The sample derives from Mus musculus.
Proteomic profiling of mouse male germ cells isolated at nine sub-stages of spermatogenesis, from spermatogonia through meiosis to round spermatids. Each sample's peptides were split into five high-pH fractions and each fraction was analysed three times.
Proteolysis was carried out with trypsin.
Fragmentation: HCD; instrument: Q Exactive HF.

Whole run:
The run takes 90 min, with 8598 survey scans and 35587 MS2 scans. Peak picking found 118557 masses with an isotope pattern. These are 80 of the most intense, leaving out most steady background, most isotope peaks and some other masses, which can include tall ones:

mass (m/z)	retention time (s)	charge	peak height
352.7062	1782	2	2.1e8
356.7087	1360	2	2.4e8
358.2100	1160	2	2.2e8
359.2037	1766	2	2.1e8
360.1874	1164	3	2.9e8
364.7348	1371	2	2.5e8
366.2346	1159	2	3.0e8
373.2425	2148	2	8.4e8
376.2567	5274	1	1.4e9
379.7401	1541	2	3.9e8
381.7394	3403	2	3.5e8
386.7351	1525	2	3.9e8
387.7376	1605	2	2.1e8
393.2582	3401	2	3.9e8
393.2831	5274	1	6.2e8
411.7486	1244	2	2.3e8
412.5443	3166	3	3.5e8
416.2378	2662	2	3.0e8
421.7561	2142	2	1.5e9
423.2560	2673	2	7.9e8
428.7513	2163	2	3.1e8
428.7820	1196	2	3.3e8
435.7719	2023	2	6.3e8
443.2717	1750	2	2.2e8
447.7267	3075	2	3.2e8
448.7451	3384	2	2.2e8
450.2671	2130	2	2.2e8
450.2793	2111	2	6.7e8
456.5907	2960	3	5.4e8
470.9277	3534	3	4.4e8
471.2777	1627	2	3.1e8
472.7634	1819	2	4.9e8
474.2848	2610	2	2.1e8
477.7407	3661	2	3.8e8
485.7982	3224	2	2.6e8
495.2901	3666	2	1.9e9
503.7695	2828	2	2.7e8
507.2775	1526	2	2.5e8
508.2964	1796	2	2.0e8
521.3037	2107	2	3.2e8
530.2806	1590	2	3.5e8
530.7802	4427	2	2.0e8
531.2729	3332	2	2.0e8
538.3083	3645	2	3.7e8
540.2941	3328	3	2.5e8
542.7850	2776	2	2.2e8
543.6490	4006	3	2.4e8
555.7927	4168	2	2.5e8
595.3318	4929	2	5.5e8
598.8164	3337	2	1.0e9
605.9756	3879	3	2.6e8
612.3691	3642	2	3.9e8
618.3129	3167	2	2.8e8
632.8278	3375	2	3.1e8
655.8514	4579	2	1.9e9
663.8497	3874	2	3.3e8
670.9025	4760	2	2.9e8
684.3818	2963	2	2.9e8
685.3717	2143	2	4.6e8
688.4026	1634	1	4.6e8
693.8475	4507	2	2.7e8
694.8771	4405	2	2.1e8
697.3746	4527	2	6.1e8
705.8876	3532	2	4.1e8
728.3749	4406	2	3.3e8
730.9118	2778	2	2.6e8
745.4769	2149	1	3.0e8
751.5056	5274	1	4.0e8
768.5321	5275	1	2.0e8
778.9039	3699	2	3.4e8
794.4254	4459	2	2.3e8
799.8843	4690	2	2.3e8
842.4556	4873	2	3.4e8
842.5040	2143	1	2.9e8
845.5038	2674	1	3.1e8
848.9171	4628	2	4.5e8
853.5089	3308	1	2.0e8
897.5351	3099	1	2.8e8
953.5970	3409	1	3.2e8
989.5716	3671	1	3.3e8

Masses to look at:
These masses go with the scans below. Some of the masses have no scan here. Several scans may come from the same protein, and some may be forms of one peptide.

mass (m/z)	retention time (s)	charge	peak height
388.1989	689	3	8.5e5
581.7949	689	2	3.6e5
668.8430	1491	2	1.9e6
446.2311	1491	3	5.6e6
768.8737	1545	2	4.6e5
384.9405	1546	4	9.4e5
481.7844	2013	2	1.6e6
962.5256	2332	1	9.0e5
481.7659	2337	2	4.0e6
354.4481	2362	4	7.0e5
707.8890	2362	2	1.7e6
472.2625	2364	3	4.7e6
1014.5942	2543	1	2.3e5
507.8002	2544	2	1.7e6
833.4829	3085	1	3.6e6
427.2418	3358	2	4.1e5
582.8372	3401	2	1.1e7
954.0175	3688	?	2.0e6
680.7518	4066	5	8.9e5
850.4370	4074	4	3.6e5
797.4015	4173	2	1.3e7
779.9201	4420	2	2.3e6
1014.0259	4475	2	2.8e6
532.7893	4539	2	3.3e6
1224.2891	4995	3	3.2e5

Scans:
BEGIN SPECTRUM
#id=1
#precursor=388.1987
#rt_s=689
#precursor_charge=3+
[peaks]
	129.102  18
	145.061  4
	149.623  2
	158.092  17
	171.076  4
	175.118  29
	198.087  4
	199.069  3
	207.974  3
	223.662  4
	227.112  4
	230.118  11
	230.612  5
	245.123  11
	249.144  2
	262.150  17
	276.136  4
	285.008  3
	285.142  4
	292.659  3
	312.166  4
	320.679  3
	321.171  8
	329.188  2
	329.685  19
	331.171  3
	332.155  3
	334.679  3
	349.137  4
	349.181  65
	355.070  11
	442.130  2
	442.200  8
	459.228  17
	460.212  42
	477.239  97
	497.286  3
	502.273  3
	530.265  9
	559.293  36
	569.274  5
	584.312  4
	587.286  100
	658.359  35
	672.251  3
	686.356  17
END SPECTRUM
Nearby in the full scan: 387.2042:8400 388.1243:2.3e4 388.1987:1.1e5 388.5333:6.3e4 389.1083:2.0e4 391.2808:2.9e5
Fragment assignments: 175.12: y1, 262.15: y2, 349.18: y3, 477.24: y4, 145.06: b2, 329.19: b3, 530.27: b6, 587.29: b7, 686.36: b8, 158.09: y1-NH3, 245.12: y2-NH3, 331.17: y3-H2O, 332.16: y3-NH3, 459.23: y4-H2O, 460.21: y4-NH3, 230.12: y4-H2O++, 230.61: y4-NH3++, 312.17: b3-NH3, 569.27: b7-H2O, 285.14: b7-H2O++, 334.68: b8-H2O++, 502.27: a6, 559.29: a7, 658.36: a8
First choice: SGR(me2)GGSGVQSSR [highly likely]
Protein: Nuclear RNA export factor 1 (Nxf1, Q99JX7)

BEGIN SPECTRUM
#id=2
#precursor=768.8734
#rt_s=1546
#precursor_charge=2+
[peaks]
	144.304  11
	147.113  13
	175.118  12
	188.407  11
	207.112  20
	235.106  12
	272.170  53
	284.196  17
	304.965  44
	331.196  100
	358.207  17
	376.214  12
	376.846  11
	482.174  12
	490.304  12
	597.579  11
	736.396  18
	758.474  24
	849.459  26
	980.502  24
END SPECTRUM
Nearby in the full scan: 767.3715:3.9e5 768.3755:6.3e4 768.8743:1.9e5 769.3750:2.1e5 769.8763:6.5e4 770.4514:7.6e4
Fragment assignments: 175.12: y1, 272.17: y2, 849.46: y7, 980.50: y8, 235.11: b2, 207.11: a2
First choice: AYANHMINNHVPR [almost certain]
Protein: Pogo transposable element with ZNF domain (Pogz, Q8BZH4)

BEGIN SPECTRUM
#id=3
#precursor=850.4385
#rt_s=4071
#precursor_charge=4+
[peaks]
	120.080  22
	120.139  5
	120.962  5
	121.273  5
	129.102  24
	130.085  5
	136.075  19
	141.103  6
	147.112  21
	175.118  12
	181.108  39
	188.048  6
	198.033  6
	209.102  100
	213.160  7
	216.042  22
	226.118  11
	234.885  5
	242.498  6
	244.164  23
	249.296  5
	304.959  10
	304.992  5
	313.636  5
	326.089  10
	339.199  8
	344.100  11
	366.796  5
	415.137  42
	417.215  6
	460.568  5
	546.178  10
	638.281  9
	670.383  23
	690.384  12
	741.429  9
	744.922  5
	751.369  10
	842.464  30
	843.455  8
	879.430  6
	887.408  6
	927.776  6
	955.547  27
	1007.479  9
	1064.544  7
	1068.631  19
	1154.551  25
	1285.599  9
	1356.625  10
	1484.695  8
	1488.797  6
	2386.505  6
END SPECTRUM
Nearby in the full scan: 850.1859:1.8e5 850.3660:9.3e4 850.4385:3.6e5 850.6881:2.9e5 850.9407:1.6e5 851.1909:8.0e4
Fragment assignments: 175.12: y1, 670.38: y6, 741.43: y7, 842.46: y8, 955.55: y9, 1068.63: y10, 744.92: y14++, 1064.54: y20++, 209.10: b2, 751.37: b14++, 1484.70: b14-NH3, 181.11: a2, 226.12: internal PQ, 339.20: internal PQL
First choice: HAPQLSALDLSHC(cam)AHVGDPSVHLLTAPTSPLR via the M+1 peak [highly likely]
Protein: F-box/LRR-repeat protein 19 (Fbxl19, Q6PB97)

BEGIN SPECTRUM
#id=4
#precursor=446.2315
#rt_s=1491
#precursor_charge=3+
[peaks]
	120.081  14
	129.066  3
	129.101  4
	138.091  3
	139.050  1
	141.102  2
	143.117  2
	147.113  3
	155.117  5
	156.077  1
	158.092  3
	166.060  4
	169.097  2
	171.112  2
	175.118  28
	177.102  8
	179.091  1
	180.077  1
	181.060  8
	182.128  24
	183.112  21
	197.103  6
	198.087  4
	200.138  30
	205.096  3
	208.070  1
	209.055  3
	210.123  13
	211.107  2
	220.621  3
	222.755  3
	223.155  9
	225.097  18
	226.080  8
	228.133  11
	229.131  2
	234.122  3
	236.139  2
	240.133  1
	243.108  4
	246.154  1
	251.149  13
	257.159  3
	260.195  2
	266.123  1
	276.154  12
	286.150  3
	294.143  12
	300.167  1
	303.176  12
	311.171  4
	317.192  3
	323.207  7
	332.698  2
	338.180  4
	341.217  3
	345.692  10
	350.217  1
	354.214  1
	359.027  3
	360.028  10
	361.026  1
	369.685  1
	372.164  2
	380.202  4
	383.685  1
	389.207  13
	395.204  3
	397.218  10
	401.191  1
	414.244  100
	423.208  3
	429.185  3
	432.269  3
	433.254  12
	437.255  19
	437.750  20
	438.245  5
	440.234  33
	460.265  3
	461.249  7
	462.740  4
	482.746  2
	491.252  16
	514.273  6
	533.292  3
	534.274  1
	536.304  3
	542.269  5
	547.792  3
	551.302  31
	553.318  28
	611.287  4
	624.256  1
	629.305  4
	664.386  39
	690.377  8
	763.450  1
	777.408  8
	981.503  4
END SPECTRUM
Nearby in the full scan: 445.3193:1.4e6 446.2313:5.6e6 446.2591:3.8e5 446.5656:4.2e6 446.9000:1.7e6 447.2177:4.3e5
Fragment assignments: 175.12: y1, 303.18: y2, 440.23: y3, 220.62: y3++, 553.32: y4, 690.38: y5, 345.69: y5++, 777.41: y6, 389.21: y6++, 462.74: y7++, 981.50: y8, 491.25: y8++, 547.79: y9++, 243.11: b2, 158.09: y1-NH3, 286.15: y2-NH3, 423.21: y3-NH3, 380.20: y6-H2O++, 225.10: b2-H2O, 226.08: b2-NH3, 338.18: b3-H2O, 395.20: b4-H2O, 542.27: b5-H2O, 629.31: b6-H2O, 383.69: b7-H2O++, 372.16: internal FSH, 429.19: internal GFSH, 120.08: imm. F
First choice: QNIGFSHLHQR [almost certain]
Protein: Fanconi anemia group D2 protein homolog (Fancd2, Q80V62)

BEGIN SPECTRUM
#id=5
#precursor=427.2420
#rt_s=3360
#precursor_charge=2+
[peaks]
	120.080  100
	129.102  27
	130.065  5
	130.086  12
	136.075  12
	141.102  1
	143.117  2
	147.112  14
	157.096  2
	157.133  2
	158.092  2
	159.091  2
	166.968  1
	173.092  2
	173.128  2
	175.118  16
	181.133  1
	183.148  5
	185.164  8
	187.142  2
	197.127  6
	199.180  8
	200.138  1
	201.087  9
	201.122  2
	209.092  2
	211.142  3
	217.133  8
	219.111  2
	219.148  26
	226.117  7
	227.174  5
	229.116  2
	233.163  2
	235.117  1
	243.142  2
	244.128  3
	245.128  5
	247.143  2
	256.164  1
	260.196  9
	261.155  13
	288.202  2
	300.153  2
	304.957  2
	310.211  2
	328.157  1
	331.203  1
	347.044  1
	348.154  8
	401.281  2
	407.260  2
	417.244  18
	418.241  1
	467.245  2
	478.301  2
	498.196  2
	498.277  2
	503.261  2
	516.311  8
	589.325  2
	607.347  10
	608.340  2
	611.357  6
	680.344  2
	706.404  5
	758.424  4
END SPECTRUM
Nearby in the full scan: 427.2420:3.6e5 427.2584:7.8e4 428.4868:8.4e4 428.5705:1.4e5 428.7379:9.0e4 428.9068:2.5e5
Fragment assignments: 147.11: y1, 260.20: y2, 407.26: y3, 478.30: y4, 607.35: y5, 706.40: y6, 247.14: b2, 129.10: y1-H2O, 130.09: y1-NH3, 589.33: y5-H2O, 219.15: a2, 418.24: precursor-H2O++, 173.09: internal EA-CO, 201.09: internal EA, 201.12: internal VE-CO, 219.11: internal AF, 229.12: internal VE, 300.15: internal VEA, 348.15: internal EAF, 120.08: imm. F
First choice: FVEAFLK [almost certain]
Protein: Fanconi anemia group D2 protein homolog (Fancd2, Q80V62)

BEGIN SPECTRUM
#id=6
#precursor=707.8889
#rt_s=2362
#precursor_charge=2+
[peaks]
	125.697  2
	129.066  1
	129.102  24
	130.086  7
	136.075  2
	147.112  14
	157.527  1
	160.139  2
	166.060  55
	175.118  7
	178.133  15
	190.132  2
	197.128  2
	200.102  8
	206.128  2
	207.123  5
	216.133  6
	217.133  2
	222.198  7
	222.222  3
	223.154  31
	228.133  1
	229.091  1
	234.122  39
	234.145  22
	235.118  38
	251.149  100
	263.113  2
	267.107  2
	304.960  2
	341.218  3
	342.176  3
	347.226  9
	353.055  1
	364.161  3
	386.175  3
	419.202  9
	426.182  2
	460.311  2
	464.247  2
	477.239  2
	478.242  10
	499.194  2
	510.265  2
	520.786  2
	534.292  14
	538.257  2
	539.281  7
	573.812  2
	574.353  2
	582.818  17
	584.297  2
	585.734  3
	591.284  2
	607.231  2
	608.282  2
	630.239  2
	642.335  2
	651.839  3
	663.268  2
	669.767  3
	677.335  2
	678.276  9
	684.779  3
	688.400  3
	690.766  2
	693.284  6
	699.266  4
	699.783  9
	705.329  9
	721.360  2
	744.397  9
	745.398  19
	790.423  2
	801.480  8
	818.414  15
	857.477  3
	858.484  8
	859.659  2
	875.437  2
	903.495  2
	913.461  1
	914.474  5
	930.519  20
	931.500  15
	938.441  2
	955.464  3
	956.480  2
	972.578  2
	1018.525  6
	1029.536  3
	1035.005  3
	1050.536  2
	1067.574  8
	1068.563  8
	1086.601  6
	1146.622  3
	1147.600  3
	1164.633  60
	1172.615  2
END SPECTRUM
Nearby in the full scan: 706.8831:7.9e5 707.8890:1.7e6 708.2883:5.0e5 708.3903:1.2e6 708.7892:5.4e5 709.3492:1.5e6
Fragment assignments: 147.11: y1, 234.15: y2, 347.23: y3, 460.31: y4, 574.35: y5, 688.40: y6, 801.48: y7, 930.52: y8, 1067.57: y9, 534.29: y9++, 1164.63: y10, 582.82: y10++, 251.15: b2, 955.46: b8, 478.24: b8++, 1068.56: b9, 129.10: y1-H2O, 130.09: y1-NH3, 216.13: y2-H2O, 1146.62: y10-H2O, 1147.60: y10-NH3, 573.81: y10-H2O++, 642.34: y11-H2O++, 938.44: b8-NH3, 1050.54: b9-H2O, 223.15: a2, 207.12: internal HP-CO, 228.13: internal LN, 229.09: internal NN, 235.12: internal HP, 267.11: internal HE, 341.22: internal NLL, 342.18: internal LNN, 364.16: internal PHE, 591.28: internal PHELN, 705.33: internal PHELNN
First choice: LHPHELNNLLSK [almost certain]
Protein: B-TFIID TATA-box binding protein associated factor 1 (Btaf1, E9QAE3)

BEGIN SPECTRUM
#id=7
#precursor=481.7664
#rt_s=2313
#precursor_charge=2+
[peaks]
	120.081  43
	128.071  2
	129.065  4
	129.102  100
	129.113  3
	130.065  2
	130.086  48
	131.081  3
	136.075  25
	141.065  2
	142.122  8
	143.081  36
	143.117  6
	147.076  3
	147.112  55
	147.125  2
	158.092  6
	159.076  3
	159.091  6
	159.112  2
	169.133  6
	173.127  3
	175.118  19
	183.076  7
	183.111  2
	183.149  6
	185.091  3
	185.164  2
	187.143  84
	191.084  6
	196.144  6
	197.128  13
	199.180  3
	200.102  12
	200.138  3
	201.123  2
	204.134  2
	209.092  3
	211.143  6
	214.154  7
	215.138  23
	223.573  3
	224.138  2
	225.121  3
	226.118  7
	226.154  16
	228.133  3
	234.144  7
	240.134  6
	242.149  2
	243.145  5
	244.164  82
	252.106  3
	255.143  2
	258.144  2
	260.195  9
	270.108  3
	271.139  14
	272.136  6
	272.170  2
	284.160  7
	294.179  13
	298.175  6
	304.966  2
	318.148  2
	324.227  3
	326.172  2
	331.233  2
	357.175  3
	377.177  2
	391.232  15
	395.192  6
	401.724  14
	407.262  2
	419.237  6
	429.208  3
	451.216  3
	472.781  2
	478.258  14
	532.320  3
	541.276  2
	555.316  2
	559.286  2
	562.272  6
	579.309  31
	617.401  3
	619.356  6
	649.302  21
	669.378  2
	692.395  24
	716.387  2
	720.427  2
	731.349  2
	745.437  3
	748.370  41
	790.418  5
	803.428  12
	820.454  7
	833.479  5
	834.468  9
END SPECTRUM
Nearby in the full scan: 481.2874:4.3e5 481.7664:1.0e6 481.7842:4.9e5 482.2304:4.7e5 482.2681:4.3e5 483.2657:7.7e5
Fragment assignments: 147.11: y1, 244.16: y2, 391.23: y3, 579.31: y5, 692.40: y6, 820.45: y7, 143.08: b2, 271.14: b3, 129.10: y1-H2O, 130.09: y1-NH3, 226.15: y2-H2O, 803.43: y7-NH3, 401.72: y7-H2O++, 243.15: a3, 120.08: imm. F
First choice: AAQLTSFPK [almost certain]
Protein: Pogo transposable element with ZNF domain (Pogz, Q8BZH4)

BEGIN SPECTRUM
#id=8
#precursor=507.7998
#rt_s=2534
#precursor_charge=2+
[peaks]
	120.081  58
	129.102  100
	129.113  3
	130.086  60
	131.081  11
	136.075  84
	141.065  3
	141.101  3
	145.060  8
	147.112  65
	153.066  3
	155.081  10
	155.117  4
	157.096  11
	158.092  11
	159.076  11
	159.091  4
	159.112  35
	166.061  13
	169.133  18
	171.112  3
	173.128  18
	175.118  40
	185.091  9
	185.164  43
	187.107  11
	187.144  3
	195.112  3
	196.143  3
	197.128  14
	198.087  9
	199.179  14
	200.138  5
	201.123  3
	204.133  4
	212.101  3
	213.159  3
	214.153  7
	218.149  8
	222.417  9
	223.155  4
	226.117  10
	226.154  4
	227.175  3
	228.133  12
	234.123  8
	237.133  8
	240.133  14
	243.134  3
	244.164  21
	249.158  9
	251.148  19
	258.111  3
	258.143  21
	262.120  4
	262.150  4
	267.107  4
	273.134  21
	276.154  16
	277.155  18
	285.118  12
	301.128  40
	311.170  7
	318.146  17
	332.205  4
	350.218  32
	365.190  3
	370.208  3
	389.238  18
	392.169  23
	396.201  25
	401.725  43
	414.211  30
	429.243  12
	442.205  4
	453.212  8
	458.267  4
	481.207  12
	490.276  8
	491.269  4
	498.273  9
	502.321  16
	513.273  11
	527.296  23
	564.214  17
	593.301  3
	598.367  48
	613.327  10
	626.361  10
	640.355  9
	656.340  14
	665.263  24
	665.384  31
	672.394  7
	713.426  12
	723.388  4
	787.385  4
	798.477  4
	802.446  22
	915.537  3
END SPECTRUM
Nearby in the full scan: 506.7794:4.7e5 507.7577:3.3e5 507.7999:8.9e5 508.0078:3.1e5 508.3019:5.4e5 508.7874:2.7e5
Fragment assignments: 147.11: y1, 276.15: y2, 389.24: y3, 502.32: y4, 665.38: y5, 802.45: y6, 401.73: y6++, 458.27: y7++, 213.16: b2, 350.22: b3, 626.36: b5, 129.10: y1-H2O, 130.09: y1-NH3, 258.14: y2-H2O, 332.21: b3-H2O, 185.16: a2, 598.37: a5, 414.21: internal LHY, 527.30: internal LHYL, 136.08: imm. Y
First choice: VLHYLLEK [almost certain]
Protein: MAGE family member B6B1 (Mageb6b2, A2AHM1)

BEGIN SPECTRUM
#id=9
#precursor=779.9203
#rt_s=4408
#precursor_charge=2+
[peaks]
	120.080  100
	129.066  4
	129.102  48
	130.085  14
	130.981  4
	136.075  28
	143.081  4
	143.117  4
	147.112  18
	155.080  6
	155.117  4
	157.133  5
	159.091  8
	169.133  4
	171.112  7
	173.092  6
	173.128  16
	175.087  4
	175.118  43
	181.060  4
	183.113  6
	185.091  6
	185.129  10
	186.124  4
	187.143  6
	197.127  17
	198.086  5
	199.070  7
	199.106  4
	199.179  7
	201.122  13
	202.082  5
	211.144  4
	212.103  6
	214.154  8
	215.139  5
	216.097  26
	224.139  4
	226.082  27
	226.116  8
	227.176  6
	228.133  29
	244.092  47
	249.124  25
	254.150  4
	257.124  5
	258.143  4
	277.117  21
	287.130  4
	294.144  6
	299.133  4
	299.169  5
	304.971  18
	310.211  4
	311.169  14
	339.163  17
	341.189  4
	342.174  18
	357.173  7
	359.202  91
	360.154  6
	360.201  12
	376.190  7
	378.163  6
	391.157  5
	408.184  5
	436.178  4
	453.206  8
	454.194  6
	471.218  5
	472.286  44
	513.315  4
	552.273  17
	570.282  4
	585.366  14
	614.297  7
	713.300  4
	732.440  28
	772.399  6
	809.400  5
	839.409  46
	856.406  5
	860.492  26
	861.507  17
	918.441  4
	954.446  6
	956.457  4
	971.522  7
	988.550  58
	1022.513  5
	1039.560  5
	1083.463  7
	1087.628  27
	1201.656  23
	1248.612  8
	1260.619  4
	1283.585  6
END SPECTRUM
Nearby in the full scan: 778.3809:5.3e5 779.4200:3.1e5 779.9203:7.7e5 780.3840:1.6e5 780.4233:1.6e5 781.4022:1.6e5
Fragment assignments: 175.12: y1, 359.20: y3, 472.29: y4, 585.37: y5, 732.44: y6, 860.49: y7, 988.55: y8, 1087.63: y9, 1201.66: y10, 244.09: b2, 357.17: b3, 471.22: b4, 570.28: b5, 341.19: y3-H2O, 342.17: y3-NH3, 971.52: y8-NH3, 226.08: b2-H2O, 339.16: b3-H2O, 453.21: b4-H2O, 454.19: b4-NH3, 552.27: b5-H2O, 956.46: b8-NH3, 216.10: a2, 185.09: internal PS, 199.18: internal IL-CO, 211.14: internal LP, 227.18: internal IL, 228.13: internal NL, 257.12: internal QQ, 120.08: imm. F
First choice: ENLNVQQFILPSR via the M+1 peak [almost certain]
Protein: Fanconi anemia group D2 protein homolog (Fancd2, Q80V62)

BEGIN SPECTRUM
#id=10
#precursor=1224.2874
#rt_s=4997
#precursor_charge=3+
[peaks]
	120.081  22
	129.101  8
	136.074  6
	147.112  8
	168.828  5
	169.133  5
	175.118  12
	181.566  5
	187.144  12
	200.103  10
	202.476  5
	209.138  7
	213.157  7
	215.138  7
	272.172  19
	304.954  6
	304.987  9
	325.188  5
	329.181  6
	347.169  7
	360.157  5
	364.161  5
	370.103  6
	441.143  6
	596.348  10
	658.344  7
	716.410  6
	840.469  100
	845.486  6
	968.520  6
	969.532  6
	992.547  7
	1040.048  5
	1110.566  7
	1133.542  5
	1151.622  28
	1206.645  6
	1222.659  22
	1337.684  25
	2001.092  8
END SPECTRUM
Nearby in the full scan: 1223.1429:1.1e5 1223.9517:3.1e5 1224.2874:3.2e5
Fragment assignments: 175.12: y1, 272.17: y2, 596.35: y5, 840.47: y7, 1151.62: y10, 1222.66: y11, 1337.68: y12, 215.14: b2, 329.18: b3, 992.55: b9, 187.14: a2, 213.16: internal IV, 325.19: internal PLN, 360.16: internal DPF, 120.08: imm. F
First choice: TLNVNSLLHIVGHGDFQMNQIDAPVDPFPLNPR via the M+2 peak [highly likely]
Protein: Pre-rRNA-processing protein TSR1 homolog (Tsr1, Q5SWD9)

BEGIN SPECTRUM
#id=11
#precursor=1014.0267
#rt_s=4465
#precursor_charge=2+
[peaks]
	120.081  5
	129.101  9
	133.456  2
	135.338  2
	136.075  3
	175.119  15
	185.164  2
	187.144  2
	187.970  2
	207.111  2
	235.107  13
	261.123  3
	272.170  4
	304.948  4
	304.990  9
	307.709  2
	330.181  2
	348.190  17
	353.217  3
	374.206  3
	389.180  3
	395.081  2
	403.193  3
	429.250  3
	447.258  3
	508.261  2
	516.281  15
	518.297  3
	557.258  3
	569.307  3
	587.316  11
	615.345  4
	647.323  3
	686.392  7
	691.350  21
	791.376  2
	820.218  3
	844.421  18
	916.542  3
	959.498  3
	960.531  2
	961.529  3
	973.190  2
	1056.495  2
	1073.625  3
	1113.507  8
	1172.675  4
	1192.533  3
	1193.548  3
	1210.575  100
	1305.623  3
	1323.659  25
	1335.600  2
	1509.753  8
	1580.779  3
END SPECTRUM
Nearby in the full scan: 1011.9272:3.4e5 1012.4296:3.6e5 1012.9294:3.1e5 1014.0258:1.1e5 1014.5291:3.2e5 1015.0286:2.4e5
Fragment assignments: 175.12: y1, 844.42: y8, 1056.50: y10, 1113.51: y11, 557.26: y11++, 1210.58: y12, 1323.66: y13, 1509.75: y15, 1580.78: y16, 235.11: b2, 348.19: b3, 447.26: b4, 518.30: b5, 1193.55: y12-NH3, 1305.62: y13-H2O, 330.18: b3-H2O, 429.25: b4-H2O, 587.32: b6-H2O, 686.39: b7-H2O, 207.11: a2, 120.08: imm. F
First choice: SFLVASVLPGPDGNVNSPTR [almost certain]
Protein: Pogo transposable element with ZNF domain (Pogz, Q8BZH4)

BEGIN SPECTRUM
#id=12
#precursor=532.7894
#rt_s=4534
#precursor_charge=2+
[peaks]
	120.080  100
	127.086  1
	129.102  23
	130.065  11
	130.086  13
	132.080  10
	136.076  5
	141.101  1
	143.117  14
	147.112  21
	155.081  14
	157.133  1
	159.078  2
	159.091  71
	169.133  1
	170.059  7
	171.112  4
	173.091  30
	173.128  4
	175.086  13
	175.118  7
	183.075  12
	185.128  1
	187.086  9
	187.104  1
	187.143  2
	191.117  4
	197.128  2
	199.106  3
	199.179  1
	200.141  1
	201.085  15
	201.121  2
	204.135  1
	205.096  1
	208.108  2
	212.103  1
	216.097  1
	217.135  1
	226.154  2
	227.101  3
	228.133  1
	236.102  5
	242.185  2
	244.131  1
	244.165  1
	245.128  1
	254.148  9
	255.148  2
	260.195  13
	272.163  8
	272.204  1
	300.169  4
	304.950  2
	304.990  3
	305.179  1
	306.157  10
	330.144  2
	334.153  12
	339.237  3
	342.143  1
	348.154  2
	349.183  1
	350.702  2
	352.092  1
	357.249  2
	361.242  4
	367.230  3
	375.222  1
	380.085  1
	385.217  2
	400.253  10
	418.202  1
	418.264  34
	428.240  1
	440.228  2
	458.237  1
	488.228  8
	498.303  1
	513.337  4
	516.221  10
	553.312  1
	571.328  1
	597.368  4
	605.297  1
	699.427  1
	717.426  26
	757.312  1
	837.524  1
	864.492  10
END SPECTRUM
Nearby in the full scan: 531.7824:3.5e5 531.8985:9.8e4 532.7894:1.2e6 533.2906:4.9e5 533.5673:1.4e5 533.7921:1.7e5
Fragment assignments: 147.11: y1, 260.20: y2, 361.24: y3, 418.26: y4, 717.43: y6, 864.49: y7, 201.09: b2, 348.15: b3, 129.10: y1-H2O, 130.09: y1-NH3, 242.19: y2-H2O, 400.25: y4-H2O, 201.12: y4-NH3++, 513.34: y5-H2O, 350.70: y6-NH3++, 183.08: b2-H2O, 330.14: b3-H2O, 516.22: b4-H2O, 173.09: a2, 143.12: internal LG-CO, 171.11: internal LG, 300.17: internal WL, 306.16: internal FW-CO, 334.15: internal FW, 458.24: internal WLGT, 120.08: imm. F, 159.09: imm. W
First choice: EAFWLGTLK [almost certain]
Protein: Fanconi anemia group D2 protein homolog (Fancd2, Q80V62)
Apparently also in the isolation window: RLDLVHTAALMLDK (3+), giving 375.22: y3, 385.22: b3, 498.30: b4, 597.37: b5

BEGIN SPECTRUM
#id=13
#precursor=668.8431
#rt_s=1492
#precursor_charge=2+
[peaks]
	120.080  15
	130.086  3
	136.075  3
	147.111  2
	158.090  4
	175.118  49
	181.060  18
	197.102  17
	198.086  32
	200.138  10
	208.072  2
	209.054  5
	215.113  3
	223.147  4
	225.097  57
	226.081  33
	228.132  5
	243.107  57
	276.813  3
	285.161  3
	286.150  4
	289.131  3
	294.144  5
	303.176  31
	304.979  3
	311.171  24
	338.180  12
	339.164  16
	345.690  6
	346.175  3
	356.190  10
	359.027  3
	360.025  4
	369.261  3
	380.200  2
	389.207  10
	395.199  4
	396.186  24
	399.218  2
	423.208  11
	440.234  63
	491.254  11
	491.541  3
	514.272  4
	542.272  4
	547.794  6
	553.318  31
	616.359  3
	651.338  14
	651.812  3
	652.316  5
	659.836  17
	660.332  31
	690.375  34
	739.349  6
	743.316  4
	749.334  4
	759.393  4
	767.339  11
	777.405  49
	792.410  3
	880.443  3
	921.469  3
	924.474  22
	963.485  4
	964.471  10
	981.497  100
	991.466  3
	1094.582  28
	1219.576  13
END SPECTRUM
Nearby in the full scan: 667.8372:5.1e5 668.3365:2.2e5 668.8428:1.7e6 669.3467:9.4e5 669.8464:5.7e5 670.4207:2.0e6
Same neutral mass as scan 4, at another charge and at about the same time. Recurring here: that scan's y4, y5, y5++, y6, y6++, y8, y8++ and y9++.
Fragment assignments: 175.12: y1, 303.18: y2, 440.23: y3, 553.32: y4, 690.38: y5, 345.69: y5++, 777.41: y6, 389.21: y6++, 924.47: y7, 981.50: y8, 491.25: y8++, 1094.58: y9, 547.79: y9++, 243.11: b2, 356.19: b3, 158.09: y1-NH3, 286.15: y2-NH3, 423.21: y3-NH3, 759.39: y6-H2O, 380.20: y6-H2O++, 963.49: y8-H2O, 964.47: y8-NH3, 225.10: b2-H2O, 226.08: b2-NH3, 338.18: b3-H2O, 339.16: b3-NH3, 395.20: b4-H2O, 396.19: b4-NH3, 542.27: b5-H2O, 767.34: b7-NH3, 215.11: a2, 659.84: precursor-H2O++, 660.33: precursor-NH3++, 200.14: internal NI-CO, 228.13: internal NI, 120.08: imm. F
First choice: QNIGFSHLHQR [almost certain]
Protein: Fanconi anemia group D2 protein homolog (Fancd2, Q80V62)

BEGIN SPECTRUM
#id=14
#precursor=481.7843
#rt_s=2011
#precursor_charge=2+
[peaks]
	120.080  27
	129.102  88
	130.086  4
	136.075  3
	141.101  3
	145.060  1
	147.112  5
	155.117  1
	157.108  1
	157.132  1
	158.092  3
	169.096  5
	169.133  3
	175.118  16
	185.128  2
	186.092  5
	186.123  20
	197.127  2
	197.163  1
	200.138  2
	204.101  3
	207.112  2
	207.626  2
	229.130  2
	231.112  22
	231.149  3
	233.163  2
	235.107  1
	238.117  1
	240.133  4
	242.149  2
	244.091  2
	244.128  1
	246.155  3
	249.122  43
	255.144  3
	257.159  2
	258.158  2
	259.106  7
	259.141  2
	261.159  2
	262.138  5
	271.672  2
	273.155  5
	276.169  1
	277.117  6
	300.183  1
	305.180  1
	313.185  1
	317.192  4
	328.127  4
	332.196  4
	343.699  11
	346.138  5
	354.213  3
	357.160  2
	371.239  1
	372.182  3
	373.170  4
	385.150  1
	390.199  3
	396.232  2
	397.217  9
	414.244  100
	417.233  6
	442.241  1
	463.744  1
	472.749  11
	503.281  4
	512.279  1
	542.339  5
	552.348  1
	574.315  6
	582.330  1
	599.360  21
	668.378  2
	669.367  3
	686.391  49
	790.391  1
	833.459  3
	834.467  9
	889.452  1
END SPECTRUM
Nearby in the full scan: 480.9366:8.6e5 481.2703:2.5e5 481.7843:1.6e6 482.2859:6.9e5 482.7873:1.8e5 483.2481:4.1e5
Fragment assignments: 147.11: y1, 262.14: y2, 390.20: y3, 503.28: y4, 574.32: y5, 834.47: y7, 276.17: b2, 129.10: y1-H2O, 130.09: y1-NH3, 244.13: y2-H2O, 372.18: y3-H2O, 373.17: y3-NH3, 258.16: b2-H2O, 259.14: b2-NH3, 371.24: b3-H2O, 120.08: imm. F
First choice: KFLALQDK [highly likely]
Protein: E3 SUMO-protein ligase NSE2 (Nsmce2, Q91VT1)

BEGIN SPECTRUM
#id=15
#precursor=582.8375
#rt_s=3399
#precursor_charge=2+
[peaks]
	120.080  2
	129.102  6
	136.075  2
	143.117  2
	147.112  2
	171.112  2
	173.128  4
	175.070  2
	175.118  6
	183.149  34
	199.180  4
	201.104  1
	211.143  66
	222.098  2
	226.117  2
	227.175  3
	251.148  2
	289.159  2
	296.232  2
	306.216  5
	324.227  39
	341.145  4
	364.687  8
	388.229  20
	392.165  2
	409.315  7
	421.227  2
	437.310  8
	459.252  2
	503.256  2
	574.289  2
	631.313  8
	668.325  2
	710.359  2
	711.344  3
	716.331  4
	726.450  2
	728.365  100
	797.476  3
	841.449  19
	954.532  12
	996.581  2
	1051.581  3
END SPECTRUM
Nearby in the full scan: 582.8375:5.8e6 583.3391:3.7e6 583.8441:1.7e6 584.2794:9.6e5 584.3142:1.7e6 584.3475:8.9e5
Fragment assignments: 175.12: y1, 289.16: y3, 388.23: y4, 503.26: y5, 574.29: y6, 631.31: y7, 728.37: y8, 364.69: y8++, 841.45: y9, 421.23: y9++, 954.53: y10, 1051.58: y11, 211.14: b2, 324.23: b3, 437.31: b4, 710.36: y8-H2O, 711.34: y8-NH3, 306.22: b3-H2O, 183.15: a2, 296.23: a3, 409.32: a4, 199.18: internal IL-CO, 226.12: internal PGA, 227.18: internal IL, 341.15: internal PGAD
First choice: LPILPGADVGGR [almost certain]
Protein: MAGE family member B6B1 (Mageb6b2, A2AHM1)

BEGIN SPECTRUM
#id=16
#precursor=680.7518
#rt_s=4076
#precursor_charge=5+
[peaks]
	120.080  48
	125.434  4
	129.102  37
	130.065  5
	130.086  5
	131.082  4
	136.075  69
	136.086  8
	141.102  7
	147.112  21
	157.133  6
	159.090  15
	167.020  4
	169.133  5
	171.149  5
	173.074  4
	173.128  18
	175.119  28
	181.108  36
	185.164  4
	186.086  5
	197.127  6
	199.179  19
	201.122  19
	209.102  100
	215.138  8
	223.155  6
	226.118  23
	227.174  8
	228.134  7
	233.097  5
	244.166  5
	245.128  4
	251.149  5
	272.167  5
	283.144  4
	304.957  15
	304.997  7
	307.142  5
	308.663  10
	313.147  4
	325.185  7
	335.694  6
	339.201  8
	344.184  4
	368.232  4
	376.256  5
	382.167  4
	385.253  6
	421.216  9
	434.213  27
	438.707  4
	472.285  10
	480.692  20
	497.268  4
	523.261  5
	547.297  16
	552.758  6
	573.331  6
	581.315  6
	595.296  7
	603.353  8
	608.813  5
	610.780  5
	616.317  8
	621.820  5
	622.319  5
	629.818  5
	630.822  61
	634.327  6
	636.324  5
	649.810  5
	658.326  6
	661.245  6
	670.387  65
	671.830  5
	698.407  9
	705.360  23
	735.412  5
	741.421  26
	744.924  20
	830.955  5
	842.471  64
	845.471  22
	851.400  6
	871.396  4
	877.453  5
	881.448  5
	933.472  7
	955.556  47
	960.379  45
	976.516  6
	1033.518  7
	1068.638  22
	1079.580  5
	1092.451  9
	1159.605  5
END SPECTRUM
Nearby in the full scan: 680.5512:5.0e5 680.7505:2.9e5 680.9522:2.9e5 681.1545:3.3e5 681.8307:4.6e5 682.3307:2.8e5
Fragment assignments: 175.12: y1, 385.25: y3, 472.29: y4, 573.33: y5, 670.39: y6, 335.69: y6++, 741.42: y7, 842.47: y8, 955.56: y9, 1068.64: y10, 603.35: y11++, 744.92: y14++, 830.96: y16++, 209.10: b2, 434.21: b4, 547.30: b5, 634.33: b6, 705.36: b7, 933.47: b9, 368.23: y3-NH3, 228.13: y4-NH3++, 616.32: b6-H2O, 308.66: b6-H2O++, 344.18: b7-H2O++, 181.11: a2, 173.13: internal LS-CO, 197.13: internal LT-H2O, 199.18: internal LL-CO, 201.12: internal LS, 215.14: internal LT, 223.16: internal HL-CO, 226.12: internal PQ, 227.17: internal LL, 251.15: internal HL, 339.20: internal PQL, 421.22: internal PSVH, 497.27: internal PQLSA
First choice: HAPQLSALDLSHC(cam)AHVGDPSVHLLTAPTSPLR via the M+2 peak [almost certain]
Protein: F-box/LRR-repeat protein 19 (Fbxl19, Q6PB97)

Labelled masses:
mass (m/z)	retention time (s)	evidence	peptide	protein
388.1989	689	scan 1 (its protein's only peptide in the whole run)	SGR(me2)GGSGVQSSR	Nxf1 (rests on one peptide)
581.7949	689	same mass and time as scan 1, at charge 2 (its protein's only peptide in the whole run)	SGR(me2)GGSGVQSSR	Nxf1 (rests on one peptide)
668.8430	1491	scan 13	QNIGFSHLHQR	Fancd2
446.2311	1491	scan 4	QNIGFSHLHQR	Fancd2
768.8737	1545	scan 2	AYANHMINNHVPR	Pogz
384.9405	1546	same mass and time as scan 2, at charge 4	AYANHMINNHVPR	Pogz
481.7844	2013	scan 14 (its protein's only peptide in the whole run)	KFLALQDK	Nsmce2 (rests on one peptide)
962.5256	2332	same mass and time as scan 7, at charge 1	AAQLTSFPK	Pogz
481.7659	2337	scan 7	AAQLTSFPK	Pogz
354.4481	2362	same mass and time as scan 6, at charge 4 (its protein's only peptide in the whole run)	LHPHELNNLLSK	Btaf1 (rests on one peptide)
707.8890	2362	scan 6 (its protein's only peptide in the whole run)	LHPHELNNLLSK	Btaf1 (rests on one peptide)
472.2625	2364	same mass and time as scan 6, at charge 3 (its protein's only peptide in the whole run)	LHPHELNNLLSK	Btaf1 (rests on one peptide)
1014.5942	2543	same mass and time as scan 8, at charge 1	VLHYLLEK	Mageb6b2
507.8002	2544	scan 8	VLHYLLEK	Mageb6b2
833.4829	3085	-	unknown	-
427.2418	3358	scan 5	FVEAFLK	Fancd2
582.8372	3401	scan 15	LPILPGADVGGR	Mageb6b2
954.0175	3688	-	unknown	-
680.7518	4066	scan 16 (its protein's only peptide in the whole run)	HAPQLSALDLSHC(cam)AHVGDPSVHLLTAPTSPLR via the M+2 peak	Fbxl19 (rests on one peptide)
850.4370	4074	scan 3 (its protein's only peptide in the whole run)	HAPQLSALDLSHC(cam)AHVGDPSVHLLTAPTSPLR via the M+1 peak	Fbxl19 (rests on one peptide)
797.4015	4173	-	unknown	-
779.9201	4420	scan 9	ENLNVQQFILPSR via the M+1 peak	Fancd2
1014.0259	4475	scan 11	SFLVASVLPGPDGNVNSPTR	Pogz
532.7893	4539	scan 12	EAFWLGTLK	Fancd2
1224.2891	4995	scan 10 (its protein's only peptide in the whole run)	TLNVNSLLHIVGHGDFQMNQIDAPVDPFPLNPR via the M+2 peak	Tsr1 (rests on one peptide)

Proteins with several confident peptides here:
- Scans 2, 7 and 11: 3 peptides of Pogo transposable element with ZNF domain (Pogz, Q8BZH4). These scans cover residues 478-486, 781-793 and 1318-1337 of its 1409 residues.
- Scans 4, 5, 9, 12 and 13: 4 peptides of Fanconi anemia group D2 protein homolog (Fancd2, Q80V62). These scans cover residues 301-313, 995-1005, 1299-1305 and 1380-1388 of its 1450 residues.
- Scans 8 and 15: 2 peptides of MAGE family member B6B1 (Mageb6b2, A2AHM1). These scans cover residues 118-125 and 184-195 of its 344 residues.